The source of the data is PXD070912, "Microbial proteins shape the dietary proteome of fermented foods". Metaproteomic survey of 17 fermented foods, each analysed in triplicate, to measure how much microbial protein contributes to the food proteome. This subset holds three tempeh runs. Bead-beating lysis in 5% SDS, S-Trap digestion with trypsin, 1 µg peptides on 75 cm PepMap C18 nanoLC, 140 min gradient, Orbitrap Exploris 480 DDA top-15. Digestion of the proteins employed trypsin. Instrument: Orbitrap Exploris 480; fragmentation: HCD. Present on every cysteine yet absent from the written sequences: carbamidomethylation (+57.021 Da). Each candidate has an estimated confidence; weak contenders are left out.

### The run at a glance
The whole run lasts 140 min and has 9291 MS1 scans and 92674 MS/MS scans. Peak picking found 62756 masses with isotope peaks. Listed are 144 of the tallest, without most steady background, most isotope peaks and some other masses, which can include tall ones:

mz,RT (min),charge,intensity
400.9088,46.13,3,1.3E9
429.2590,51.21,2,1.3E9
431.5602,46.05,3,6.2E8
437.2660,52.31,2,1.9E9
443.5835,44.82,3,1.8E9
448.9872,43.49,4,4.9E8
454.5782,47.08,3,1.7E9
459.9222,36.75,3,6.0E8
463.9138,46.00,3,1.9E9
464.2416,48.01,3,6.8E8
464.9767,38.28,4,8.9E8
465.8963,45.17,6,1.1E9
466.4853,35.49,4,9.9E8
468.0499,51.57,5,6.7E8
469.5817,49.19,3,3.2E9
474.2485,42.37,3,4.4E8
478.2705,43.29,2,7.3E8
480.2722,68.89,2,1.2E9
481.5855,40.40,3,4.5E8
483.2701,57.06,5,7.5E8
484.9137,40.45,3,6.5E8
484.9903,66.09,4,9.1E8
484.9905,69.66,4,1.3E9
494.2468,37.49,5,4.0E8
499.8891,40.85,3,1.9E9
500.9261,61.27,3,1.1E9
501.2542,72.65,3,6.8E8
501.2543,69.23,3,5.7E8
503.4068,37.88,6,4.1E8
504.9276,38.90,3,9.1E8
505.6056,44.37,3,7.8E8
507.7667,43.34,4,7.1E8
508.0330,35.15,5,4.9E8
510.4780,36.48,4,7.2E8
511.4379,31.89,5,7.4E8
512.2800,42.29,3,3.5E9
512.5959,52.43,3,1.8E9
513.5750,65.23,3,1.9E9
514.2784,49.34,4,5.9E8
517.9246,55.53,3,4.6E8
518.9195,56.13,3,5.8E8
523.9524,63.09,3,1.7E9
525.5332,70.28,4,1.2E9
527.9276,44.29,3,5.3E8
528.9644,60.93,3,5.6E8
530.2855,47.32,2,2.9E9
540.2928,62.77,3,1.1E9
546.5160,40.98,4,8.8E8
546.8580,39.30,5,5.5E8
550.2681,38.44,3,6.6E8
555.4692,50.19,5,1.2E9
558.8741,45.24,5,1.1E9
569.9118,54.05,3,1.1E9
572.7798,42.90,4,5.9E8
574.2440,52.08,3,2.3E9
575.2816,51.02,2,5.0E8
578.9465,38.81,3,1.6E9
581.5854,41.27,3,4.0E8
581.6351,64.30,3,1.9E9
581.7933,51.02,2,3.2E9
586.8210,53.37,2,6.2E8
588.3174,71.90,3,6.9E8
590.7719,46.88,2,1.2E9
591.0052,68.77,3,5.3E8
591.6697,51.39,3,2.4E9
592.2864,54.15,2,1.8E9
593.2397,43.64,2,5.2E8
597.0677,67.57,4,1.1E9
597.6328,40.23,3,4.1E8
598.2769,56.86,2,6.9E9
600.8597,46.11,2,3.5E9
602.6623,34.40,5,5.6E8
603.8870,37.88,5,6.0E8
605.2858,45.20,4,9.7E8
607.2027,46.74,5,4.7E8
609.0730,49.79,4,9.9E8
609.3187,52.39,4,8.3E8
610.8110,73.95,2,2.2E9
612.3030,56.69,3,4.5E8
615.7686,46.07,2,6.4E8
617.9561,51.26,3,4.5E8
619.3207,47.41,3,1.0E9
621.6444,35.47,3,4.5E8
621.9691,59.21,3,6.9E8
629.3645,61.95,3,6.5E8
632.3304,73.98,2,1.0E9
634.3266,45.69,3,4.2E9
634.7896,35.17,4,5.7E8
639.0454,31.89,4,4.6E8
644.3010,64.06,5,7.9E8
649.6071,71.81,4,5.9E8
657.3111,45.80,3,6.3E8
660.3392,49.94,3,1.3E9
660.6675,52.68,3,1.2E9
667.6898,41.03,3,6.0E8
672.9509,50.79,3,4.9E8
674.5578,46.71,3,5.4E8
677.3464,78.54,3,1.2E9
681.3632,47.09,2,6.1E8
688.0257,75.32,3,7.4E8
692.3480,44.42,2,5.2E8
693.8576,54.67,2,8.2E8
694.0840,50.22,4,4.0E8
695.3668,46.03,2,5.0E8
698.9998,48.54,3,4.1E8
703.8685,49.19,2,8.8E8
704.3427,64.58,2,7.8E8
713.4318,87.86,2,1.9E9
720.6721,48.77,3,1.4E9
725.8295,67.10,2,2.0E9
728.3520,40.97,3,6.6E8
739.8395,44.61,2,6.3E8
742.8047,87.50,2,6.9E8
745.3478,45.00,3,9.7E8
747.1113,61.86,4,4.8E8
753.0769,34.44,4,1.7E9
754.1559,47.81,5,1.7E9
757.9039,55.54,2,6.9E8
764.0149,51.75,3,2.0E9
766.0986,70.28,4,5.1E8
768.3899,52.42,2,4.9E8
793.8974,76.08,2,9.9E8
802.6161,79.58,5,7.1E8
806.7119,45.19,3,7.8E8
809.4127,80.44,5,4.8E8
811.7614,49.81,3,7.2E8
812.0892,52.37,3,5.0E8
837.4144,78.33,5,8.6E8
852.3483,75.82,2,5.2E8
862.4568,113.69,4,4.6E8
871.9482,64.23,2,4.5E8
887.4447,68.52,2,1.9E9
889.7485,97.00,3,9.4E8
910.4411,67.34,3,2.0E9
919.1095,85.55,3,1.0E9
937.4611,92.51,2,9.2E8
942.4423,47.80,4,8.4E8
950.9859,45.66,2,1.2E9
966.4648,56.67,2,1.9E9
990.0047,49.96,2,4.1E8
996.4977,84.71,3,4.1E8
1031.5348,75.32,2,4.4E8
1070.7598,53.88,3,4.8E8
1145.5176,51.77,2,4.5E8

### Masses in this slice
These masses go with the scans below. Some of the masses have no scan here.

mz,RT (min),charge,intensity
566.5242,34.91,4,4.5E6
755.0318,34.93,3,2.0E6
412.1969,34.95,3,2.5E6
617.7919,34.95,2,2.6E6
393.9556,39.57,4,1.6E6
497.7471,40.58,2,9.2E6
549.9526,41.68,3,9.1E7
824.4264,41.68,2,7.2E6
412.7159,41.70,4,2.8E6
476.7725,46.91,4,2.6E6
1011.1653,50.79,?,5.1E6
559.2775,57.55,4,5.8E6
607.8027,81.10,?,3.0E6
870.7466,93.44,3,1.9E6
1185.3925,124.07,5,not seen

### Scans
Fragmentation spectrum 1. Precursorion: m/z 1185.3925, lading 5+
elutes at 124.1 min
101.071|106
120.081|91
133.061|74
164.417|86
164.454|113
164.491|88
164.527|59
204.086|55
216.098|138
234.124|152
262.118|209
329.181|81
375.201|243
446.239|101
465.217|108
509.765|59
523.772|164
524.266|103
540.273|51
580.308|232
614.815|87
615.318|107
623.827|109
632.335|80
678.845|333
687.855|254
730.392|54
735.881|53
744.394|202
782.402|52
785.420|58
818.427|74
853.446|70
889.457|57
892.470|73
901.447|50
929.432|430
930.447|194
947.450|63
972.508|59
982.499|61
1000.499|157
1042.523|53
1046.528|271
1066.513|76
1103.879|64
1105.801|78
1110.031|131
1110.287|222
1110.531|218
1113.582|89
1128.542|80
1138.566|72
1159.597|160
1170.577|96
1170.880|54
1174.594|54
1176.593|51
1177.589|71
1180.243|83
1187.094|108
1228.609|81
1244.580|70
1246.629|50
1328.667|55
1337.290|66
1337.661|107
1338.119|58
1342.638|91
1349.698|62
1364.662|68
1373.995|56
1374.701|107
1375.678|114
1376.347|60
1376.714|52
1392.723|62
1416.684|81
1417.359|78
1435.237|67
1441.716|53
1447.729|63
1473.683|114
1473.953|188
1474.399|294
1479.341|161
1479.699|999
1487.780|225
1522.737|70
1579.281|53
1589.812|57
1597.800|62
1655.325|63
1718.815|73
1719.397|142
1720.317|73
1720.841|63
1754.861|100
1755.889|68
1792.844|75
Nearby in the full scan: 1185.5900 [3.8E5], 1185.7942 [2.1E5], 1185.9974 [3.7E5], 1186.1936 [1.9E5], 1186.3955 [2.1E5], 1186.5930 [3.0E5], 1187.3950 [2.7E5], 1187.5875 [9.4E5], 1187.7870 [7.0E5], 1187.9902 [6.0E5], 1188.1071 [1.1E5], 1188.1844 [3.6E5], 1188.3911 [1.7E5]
Proposed sequence: none found

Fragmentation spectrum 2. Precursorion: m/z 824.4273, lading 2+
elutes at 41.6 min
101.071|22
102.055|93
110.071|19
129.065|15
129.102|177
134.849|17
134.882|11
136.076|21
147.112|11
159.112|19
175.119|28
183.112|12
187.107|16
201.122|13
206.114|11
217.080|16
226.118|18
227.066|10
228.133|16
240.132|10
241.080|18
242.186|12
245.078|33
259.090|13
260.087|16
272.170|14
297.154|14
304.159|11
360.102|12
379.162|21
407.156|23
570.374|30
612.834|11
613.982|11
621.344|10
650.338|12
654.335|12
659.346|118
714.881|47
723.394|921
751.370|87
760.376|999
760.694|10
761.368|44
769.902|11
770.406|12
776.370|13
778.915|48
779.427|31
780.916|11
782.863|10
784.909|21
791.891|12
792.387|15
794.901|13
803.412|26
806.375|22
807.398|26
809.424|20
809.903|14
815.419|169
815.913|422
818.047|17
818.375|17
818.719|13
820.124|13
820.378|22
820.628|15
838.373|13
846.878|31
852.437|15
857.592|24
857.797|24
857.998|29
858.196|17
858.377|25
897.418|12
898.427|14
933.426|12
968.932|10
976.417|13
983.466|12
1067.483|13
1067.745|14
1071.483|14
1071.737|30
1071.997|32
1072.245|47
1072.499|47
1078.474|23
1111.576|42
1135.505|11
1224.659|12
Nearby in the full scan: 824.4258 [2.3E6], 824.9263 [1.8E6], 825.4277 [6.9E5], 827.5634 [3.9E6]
Proposed sequence: SDGFIGGQCRGPLRK
Confidence: 95%
Fragment assignments:
101.071 imm(Q)
129.102 y1-H2O
147.112 y1
228.133 int. IGG
260.087 b3
379.162 a4
407.156 b4
570.374 y5
612.834 y11-NH3(2+)
621.344 y11(2+)
714.881 y13-NH3(2+)
723.394 y13(2+)
751.370 b14(2+)
780.916 y14(2+)
815.419 prec-H2O(2+)
815.913 prec-NH3(2+)
1078.474 b10
1111.576 y10-NH3
1135.505 b11
1224.659 y11-NH3

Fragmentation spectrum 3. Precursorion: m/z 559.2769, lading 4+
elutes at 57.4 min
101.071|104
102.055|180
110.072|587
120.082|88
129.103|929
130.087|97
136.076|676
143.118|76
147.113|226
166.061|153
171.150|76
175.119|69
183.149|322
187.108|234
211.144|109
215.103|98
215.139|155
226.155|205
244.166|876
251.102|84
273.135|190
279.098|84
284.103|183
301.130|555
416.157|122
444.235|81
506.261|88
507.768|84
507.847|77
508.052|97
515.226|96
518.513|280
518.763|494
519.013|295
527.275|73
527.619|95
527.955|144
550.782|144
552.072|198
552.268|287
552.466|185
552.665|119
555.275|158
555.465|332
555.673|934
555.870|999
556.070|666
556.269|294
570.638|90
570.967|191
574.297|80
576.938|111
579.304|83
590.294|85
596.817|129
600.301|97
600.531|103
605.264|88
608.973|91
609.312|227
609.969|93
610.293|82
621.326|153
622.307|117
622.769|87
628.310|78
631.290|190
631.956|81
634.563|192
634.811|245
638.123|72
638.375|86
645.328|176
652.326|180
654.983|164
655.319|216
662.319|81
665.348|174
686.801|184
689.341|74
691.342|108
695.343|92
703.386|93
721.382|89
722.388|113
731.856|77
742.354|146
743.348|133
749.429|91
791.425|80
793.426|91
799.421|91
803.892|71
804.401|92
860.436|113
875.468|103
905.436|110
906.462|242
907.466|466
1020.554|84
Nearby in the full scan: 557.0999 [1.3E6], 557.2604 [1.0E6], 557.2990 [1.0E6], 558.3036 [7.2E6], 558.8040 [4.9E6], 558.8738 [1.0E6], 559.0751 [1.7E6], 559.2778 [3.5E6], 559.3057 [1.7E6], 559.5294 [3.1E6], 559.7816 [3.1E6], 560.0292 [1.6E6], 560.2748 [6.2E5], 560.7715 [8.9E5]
Proposed sequence: YHDVLNYHSDQIKDYVPK
Confidence: 99%
Fragment assignments:
101.071 imm(Q)
110.072 imm(H)
129.103 y1-H2O
130.087 y1-NH3
136.076 imm(Y)
147.113 y1
226.155 y2-H2O
244.166 y2
273.135 a2
301.130 b2
416.157 b3
506.261 int. KDYV
515.226 b4
518.513 y17(4+)
518.763 y17(4+) isotope
519.013 y17(4+) 2nd isotope
576.938 b14(3+)
596.817 y10(2+)
621.326 y5
622.769 b10(2+)
628.310 b5
631.290 b15(3+)
645.328 y16(3+)
665.348 y11(2+)
686.801 b11(2+)
742.354 b6
743.348 b12(2+)
803.892 y13(2+)
804.401 y13(2+) isotope
860.436 y14(2+)

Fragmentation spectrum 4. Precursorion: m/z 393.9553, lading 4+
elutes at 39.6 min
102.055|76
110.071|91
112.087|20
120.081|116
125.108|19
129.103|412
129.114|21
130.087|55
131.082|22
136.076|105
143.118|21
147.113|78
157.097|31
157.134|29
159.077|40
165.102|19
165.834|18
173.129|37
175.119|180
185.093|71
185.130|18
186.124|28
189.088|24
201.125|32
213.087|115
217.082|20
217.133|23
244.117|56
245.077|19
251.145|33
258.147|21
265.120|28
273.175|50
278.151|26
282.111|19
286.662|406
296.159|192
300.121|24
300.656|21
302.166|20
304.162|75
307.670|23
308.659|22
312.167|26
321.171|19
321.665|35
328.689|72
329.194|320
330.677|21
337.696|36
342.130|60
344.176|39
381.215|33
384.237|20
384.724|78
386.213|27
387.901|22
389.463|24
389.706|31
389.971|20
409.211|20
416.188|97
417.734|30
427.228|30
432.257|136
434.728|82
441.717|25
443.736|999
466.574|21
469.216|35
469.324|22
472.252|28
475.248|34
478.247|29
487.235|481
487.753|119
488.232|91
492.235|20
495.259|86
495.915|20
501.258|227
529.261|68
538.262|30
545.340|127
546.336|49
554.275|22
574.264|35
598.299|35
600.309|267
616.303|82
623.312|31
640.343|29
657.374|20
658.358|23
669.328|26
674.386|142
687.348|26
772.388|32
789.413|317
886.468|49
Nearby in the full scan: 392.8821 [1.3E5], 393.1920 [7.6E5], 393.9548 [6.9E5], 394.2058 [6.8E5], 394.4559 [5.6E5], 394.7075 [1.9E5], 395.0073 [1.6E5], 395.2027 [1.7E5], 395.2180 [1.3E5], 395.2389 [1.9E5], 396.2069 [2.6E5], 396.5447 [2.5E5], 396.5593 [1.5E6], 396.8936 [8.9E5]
Proposed sequence: ASRGDLSPDELKER
Confidence: 99%
Fragment assignments:
102.055 imm(E)
112.087 imm(R-NH3)
129.114 imm(R)
131.082 a2
157.097 int. SP-CO
159.077 b2
173.129 int. LS-CO
175.119 y1
185.093 int. SP
201.125 int. LS
213.087 int. PD
217.082 int. DE-CO
244.117 b5(2+)
245.077 int. DE
258.147 int. KE
273.175 y4(2+)
282.111 int. SPD-H2O
296.159 y7(3+)
300.121 int. SPD
300.656 b6(2+)
304.162 y2
328.689 y5-H2O(2+)
337.696 y5(2+)
342.130 int. PDE
344.176 b7(2+)
416.188 int. SRGD
432.257 y3
434.728 y7-H2O(2+)
443.736 y7(2+)
469.216 b5-H2O
472.252 y12(3+)
478.247 y8-H2O(2+)
501.258 y13(3+)
545.340 y4
600.309 b6
669.328 b7-H2O
674.386 y5
687.348 b7
772.388 y6-NH3
789.413 y6
886.468 y7

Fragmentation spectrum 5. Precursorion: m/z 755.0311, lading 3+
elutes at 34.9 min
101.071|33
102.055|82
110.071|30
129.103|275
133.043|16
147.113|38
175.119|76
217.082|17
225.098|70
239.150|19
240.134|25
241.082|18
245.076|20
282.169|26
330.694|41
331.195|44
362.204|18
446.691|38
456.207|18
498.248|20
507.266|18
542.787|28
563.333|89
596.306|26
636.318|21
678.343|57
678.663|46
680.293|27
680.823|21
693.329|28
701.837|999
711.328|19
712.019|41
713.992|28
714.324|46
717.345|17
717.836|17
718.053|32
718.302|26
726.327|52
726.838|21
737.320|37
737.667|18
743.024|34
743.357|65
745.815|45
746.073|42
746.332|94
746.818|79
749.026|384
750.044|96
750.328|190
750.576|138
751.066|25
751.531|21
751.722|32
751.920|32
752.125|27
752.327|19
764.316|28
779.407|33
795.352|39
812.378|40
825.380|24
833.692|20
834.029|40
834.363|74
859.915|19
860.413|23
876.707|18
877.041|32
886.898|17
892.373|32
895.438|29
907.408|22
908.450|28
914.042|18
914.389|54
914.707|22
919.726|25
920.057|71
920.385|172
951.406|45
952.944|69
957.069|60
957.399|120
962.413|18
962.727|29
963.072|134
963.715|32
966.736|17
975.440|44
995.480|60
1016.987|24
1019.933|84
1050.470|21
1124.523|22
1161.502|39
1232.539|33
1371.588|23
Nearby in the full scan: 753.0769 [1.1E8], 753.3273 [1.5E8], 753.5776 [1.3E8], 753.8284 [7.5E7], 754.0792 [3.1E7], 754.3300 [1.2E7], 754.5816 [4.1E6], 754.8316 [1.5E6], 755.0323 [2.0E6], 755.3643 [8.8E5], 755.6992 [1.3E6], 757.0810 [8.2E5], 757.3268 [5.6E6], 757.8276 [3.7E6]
Proposed sequence: ETKDATKEKAGEYTDYASQK
Confidence: 99%
Fragment assignments:
101.071 imm(Q)
102.055 a1
129.103 y1-H2O
147.113 y1
331.195 a3
362.204 y3
456.207 b4-H2O
507.266 b9-H2O(2+)
542.787 b10-H2O(2+)
596.306 y5
636.318 b12-NH3(2+)
680.823 y12(2+)
693.329 y6-H2O
711.328 y6
712.019 y19(3+)
717.345 b13-H2O(2+)
717.836 b13-NH3(2+)
749.026 prec-H2O(3+)
795.352 y7-NH3
812.378 y7
825.380 b15-H2O(2+)
859.915 y15(2+)
860.413 y15(2+) isotope
895.438 y16(2+)
907.408 b16-NH3(2+)
952.944 y17(2+)
975.440 y8
1016.987 y18(2+)
1050.470 b19-NH3(2+)
1161.502 y10
1232.539 y11

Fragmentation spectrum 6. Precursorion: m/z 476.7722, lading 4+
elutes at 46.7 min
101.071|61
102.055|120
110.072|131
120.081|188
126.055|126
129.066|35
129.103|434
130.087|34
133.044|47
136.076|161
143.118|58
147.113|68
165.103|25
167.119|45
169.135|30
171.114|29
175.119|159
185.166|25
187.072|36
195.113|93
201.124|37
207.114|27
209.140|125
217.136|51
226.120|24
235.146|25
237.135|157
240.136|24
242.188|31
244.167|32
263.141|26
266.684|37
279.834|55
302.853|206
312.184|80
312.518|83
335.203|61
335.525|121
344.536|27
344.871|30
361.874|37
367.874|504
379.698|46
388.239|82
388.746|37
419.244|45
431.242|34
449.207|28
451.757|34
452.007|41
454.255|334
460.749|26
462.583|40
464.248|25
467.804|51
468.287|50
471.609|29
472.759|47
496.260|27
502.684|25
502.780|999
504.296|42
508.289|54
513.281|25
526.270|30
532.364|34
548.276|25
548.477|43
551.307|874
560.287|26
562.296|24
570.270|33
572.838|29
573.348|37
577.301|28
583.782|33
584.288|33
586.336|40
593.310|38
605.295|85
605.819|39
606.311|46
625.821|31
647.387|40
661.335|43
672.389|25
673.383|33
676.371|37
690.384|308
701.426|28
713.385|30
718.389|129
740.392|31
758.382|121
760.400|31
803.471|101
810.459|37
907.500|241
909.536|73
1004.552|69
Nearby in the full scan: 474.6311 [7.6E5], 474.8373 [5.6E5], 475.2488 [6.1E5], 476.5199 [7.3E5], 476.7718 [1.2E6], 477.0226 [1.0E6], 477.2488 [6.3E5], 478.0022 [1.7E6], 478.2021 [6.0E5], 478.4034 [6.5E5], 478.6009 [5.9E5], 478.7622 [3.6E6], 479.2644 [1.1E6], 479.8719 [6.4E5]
Proposed sequence: LKVYEGIPPPYDKTKR
Confidence: 99%
Fragment assignments:
102.055 imm(E)
136.076 imm(Y)
143.118 int. GI-CO
167.119 int. PP-CO
171.114 int. GI
175.119 y1
187.072 int. EG
195.113 int. PP
235.146 int. VY-CO
242.188 b2
263.141 int. VY
266.684 y4(2+)
335.525 y8(3+)
367.874 y9(3+)
449.207 int. VYEG
454.255 y7(2+)
502.780 y8(2+)
532.364 y4
551.307 y9(2+)
605.295 int. PYDKT
647.387 y5
690.384 b6
803.471 b7
810.459 y6
907.500 y7
1004.552 y8

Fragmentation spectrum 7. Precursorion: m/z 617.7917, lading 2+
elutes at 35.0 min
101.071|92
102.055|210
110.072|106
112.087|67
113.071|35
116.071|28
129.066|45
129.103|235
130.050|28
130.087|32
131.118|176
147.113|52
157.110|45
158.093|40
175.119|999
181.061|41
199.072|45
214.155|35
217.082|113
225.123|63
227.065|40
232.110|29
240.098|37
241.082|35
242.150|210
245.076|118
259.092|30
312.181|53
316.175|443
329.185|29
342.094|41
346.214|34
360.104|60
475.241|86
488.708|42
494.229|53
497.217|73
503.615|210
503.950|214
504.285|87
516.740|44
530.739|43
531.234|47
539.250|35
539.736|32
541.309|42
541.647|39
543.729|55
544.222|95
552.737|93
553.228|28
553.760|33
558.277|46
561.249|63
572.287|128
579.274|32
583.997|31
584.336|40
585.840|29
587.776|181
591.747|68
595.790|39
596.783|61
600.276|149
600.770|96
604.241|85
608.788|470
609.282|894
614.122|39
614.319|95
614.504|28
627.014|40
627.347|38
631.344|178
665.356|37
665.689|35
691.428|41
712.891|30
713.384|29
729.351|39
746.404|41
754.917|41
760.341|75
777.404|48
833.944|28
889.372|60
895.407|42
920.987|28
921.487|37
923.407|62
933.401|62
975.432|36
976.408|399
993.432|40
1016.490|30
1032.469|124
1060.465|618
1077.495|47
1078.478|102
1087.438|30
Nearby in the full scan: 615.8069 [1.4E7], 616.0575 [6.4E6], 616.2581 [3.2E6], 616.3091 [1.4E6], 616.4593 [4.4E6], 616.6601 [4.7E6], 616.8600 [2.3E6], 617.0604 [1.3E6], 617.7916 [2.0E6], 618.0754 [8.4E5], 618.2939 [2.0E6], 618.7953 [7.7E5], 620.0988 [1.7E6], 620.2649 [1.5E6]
Proposed sequence: LQSCDRYHR
Confidence: 99%
Fragment assignments:
101.071 imm(Q)
110.072 imm(H)
112.087 imm(R-NH3)
157.110 y1-H2O
158.093 y1-NH3
175.119 y1
214.155 a2
225.123 b2-NH3
242.150 b2
312.181 y2
316.175 y4(2+)
329.185 b3
475.241 y3
488.708 y7-NH3(2+)
497.217 y7(2+)
530.739 b8(2+)
552.737 y8-NH3(2+)
561.249 y8(2+)
604.241 b5
608.788 prec-H2O(2+)
609.282 prec-NH3(2+)
614.319 y4-NH3
631.344 y4
729.351 y5-NH3
760.341 b6
889.372 y6-NH3
895.407 a7
923.407 b7
976.408 y7-NH3
993.432 y7
1032.469 a8
1060.465 b8

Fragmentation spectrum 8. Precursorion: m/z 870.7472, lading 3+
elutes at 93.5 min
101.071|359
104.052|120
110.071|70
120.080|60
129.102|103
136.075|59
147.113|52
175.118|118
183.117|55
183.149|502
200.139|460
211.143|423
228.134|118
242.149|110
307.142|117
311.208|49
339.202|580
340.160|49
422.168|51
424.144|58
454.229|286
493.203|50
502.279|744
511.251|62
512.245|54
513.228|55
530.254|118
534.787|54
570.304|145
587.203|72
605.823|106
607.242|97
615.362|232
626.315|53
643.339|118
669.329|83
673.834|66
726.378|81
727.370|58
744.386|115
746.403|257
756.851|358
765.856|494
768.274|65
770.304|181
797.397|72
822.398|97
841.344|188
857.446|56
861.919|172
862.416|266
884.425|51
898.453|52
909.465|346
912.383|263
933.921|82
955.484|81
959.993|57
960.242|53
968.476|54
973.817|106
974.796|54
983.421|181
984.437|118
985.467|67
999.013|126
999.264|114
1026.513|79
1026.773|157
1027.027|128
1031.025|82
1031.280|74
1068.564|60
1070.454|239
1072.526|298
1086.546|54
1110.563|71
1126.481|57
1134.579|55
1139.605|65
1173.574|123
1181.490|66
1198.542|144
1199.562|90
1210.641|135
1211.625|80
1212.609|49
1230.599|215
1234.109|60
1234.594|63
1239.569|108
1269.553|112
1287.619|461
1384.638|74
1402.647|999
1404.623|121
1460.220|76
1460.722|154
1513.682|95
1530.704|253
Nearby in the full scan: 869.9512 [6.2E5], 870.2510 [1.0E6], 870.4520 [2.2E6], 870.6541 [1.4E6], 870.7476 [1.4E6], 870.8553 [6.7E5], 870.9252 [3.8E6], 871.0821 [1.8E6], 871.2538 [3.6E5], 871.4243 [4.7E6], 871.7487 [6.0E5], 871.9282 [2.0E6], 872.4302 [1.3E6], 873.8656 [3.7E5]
Proposed sequence: ATGSNVITPGGLAAMAQSAAAYNADCK
Confidence: 99%
Fragment assignments:
101.071 imm(Q)
104.052 imm(M)
129.102 y1-H2O
136.075 imm(Y)
147.113 y1
228.134 int. GGL
242.149 int. GLA
307.142 y2
422.168 y3
493.203 y4
512.245 b6-H2O
513.228 b6-NH3
530.254 b6
607.242 y5
626.315 b7-NH3
643.339 b7
726.378 b8-H2O
727.370 b8-NH3
744.386 b8
770.304 y6
841.344 y7
898.453 b10
912.383 y8
933.921 y19(2+)
955.484 b11
983.421 y9
984.437 y20(2+)
1068.564 b12
1070.454 y10
1139.605 b13
1181.490 y11-NH3
1210.641 b14
1269.553 y12

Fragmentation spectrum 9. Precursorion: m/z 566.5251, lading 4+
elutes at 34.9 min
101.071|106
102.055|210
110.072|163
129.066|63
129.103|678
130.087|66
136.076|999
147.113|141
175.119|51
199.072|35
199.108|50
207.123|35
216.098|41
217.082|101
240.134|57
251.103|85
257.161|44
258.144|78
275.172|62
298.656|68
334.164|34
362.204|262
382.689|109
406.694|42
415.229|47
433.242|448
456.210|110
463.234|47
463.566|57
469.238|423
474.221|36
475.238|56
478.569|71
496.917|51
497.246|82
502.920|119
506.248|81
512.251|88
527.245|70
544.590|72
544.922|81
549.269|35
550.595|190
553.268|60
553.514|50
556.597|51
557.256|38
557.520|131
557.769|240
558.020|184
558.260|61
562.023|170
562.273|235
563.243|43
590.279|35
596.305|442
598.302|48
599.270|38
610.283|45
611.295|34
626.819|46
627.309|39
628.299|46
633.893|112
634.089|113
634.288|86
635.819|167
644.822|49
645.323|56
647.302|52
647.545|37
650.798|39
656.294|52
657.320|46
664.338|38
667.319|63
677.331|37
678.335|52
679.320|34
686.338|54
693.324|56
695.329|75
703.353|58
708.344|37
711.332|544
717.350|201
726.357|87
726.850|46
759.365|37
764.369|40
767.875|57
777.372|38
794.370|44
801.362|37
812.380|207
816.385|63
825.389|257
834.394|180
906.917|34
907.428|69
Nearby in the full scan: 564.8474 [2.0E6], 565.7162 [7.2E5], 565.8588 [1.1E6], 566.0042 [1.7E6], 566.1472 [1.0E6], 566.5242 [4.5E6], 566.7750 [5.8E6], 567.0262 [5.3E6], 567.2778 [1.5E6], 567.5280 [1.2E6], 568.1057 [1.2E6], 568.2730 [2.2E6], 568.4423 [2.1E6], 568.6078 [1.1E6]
Same neutral mass as scan 5, at another charge and at about the same time. Shared peaks include that scan's y1, y3, y5, y6 and y7.
Proposed sequence: ETKDATKEKAGEYTDYASQK
Confidence: 99%
Fragment assignments:
101.071 imm(Q)
102.055 a1
129.066 int. AG
129.103 y1-H2O
130.087 y1-NH3
136.076 imm(Y)
147.113 y1
199.072 int. TD-H2O
216.098 int. SQ
217.082 int. TD
257.161 y2-H2O
258.144 y2-NH3
275.172 y2
298.656 y5(2+)
362.204 y3
406.694 y7(2+)
415.229 y4-H2O
433.242 y4
456.210 b4-H2O
474.221 b4
527.245 b5-H2O
556.597 b15(3+)
562.023 prec-H2O(4+)
562.273 prec-NH3(4+)
596.305 y5
628.299 b6-H2O
635.819 b12-H2O(2+)
644.822 b12(2+)
645.323 b12(2+) isotope
678.335 y18(3+)
693.324 y6-H2O
711.332 y6
717.350 b13-H2O(2+)
726.357 b13(2+)
767.875 b14-H2O(2+)
794.370 y7-H2O
812.380 y7
825.389 b15-H2O(2+)
834.394 b15(2+)
906.917 b16-H2O(2+)

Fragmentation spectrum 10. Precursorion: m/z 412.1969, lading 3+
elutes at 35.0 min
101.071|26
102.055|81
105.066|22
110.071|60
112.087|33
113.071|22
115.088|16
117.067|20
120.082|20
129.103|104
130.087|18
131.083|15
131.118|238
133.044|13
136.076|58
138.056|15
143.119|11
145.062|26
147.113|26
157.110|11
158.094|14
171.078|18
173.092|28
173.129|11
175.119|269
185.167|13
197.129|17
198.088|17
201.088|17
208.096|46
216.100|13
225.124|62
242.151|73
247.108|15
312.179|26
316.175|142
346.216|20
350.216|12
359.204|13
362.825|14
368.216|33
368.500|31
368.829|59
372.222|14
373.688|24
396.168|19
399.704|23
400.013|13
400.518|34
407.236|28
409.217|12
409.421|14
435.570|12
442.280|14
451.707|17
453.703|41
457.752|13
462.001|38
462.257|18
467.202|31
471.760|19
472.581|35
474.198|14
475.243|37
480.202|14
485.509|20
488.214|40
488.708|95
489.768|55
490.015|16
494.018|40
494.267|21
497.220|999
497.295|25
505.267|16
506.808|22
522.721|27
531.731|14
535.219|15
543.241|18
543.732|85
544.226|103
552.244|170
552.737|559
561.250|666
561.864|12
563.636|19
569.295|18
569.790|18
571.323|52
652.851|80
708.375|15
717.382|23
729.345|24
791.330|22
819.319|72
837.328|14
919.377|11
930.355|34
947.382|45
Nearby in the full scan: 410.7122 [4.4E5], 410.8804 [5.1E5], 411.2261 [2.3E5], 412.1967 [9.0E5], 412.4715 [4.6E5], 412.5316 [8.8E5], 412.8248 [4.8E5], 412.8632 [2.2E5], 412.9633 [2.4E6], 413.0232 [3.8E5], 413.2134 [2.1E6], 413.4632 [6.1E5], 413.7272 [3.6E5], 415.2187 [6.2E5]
Same neutral mass as scan 7, at another charge and at about the same time. The peaks in common include that scan's b2, y1, y2, y3, y4(2+), y7(2+) and y8(2+).
Proposed sequence: LQSCDRYHR
Confidence: 99%
Fragment assignments:
101.071 imm(Q)
110.071 imm(H)
112.087 imm(R-NH3)
133.044 imm(C(cam))
136.076 imm(Y)
157.110 y1-H2O
158.094 y1-NH3
175.119 y1
198.088 int. QS-H2O
216.100 int. QS
225.124 b2-NH3
242.151 b2
312.179 y2
316.175 y4(2+)
373.688 y5(2+)
453.703 y6(2+)
475.243 y3
488.214 y7-H2O(2+)
488.708 y7-NH3(2+)
497.220 y7(2+)
552.244 y8-H2O(2+)
552.737 y8-NH3(2+)
561.250 y8(2+)
729.345 y5-NH3

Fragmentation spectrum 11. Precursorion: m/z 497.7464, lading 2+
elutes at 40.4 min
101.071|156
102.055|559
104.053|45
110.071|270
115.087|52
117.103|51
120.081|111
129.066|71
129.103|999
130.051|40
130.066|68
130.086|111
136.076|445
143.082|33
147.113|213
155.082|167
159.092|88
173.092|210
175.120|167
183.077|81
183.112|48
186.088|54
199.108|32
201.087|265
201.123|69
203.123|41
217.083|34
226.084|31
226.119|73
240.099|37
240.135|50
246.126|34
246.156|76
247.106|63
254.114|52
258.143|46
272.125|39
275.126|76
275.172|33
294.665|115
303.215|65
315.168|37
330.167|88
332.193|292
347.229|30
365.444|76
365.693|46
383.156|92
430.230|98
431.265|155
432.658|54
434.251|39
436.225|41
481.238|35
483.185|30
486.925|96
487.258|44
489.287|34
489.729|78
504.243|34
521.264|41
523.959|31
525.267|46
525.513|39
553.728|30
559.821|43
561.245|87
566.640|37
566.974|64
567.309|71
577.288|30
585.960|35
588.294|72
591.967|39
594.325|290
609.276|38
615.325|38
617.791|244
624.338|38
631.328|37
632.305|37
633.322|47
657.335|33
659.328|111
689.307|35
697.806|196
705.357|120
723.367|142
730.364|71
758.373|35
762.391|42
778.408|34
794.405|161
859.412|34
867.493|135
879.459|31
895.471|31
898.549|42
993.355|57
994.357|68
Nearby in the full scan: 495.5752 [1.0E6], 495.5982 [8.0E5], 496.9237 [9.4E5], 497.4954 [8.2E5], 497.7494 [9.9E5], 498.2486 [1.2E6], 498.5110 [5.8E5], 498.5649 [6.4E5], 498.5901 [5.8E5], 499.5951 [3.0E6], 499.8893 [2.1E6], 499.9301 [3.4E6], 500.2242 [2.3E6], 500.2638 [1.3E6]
Proposed sequence: EAAEYVGQK
Confidence: 99%
Fragment assignments:
101.071 imm(Q)
102.055 a1
129.103 y1-H2O
130.086 y1-NH3
136.076 imm(Y)
147.113 y1
173.092 a2
183.077 b2-H2O
201.087 b2
254.114 b3-H2O
258.143 y2-NH3
272.125 b3
275.172 y2
315.168 y3-NH3
332.193 y3
383.156 b4-H2O
431.265 y4
594.325 y5
705.357 y6-H2O
723.367 y6
794.405 y7

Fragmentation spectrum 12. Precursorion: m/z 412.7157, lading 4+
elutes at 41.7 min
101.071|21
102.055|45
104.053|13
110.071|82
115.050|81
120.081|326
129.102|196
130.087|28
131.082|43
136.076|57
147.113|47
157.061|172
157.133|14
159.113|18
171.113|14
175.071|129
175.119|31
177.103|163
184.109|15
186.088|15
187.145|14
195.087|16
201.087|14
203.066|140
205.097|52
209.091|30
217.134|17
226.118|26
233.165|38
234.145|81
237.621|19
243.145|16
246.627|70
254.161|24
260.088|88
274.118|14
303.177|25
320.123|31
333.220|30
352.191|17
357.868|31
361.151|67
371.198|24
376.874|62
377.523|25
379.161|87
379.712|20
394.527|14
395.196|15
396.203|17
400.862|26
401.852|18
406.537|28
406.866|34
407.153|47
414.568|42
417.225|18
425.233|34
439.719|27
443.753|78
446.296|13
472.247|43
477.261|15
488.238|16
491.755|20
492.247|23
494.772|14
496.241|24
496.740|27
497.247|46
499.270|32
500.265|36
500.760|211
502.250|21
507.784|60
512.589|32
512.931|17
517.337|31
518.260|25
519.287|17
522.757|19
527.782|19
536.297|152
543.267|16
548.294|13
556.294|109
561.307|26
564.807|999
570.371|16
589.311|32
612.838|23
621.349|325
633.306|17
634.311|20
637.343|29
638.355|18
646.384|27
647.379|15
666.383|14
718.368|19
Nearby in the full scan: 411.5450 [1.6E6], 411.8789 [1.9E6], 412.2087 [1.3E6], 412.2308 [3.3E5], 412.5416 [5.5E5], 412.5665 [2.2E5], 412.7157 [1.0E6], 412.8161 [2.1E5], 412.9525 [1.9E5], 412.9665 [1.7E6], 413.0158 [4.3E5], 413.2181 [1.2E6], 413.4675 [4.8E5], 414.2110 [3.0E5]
The same neutral mass as scan 2, in a different charge state and at about the same time. Shared peaks include that scan's b3, b4, y1, y5 and y11(2+).
Proposed sequence: SDGFIGGQCRGPLRK
Confidence: 99%
Fragment assignments:
101.071 imm(Q)
115.050 int. GG
120.081 imm(F)
129.102 y1-H2O
130.087 y1-NH3
147.113 y1
171.113 int. IG
175.071 a2
177.103 int. GF-CO
186.088 int. GQ
203.066 b2
205.097 int. GF
260.088 b3
320.123 int. DGF
357.868 y9(3+)
376.874 y10(3+)
379.161 a4
407.153 b4
414.568 y11(3+)
443.753 y7(2+)
499.270 y8-NH3(2+)
507.784 y8(2+)
527.782 y9-NH3(2+)
536.297 y9(2+)
556.294 y10-NH3(2+)
564.807 y10(2+)
570.371 y5
612.838 y11-NH3(2+)
621.349 y11(2+)

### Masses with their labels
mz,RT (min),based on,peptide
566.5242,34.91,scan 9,ETKDATKEKAGEYTDYASQK
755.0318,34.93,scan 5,ETKDATKEKAGEYTDYASQK
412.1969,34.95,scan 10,LQSCDRYHR
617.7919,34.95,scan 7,LQSCDRYHR
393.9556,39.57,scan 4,ASRGDLSPDELKER
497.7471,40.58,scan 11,EAAEYVGQK
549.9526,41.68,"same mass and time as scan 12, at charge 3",SDGFIGGQCRGPLRK
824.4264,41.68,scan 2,SDGFIGGQCRGPLRK
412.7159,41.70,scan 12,SDGFIGGQCRGPLRK
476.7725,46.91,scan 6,LKVYEGIPPPYDKTKR
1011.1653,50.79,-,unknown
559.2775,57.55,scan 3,YHDVLNYHSDQIKDYVPK
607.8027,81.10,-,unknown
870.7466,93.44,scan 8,ATGSNVITPGGLAAMAQSAAAYNADCK
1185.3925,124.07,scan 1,unknown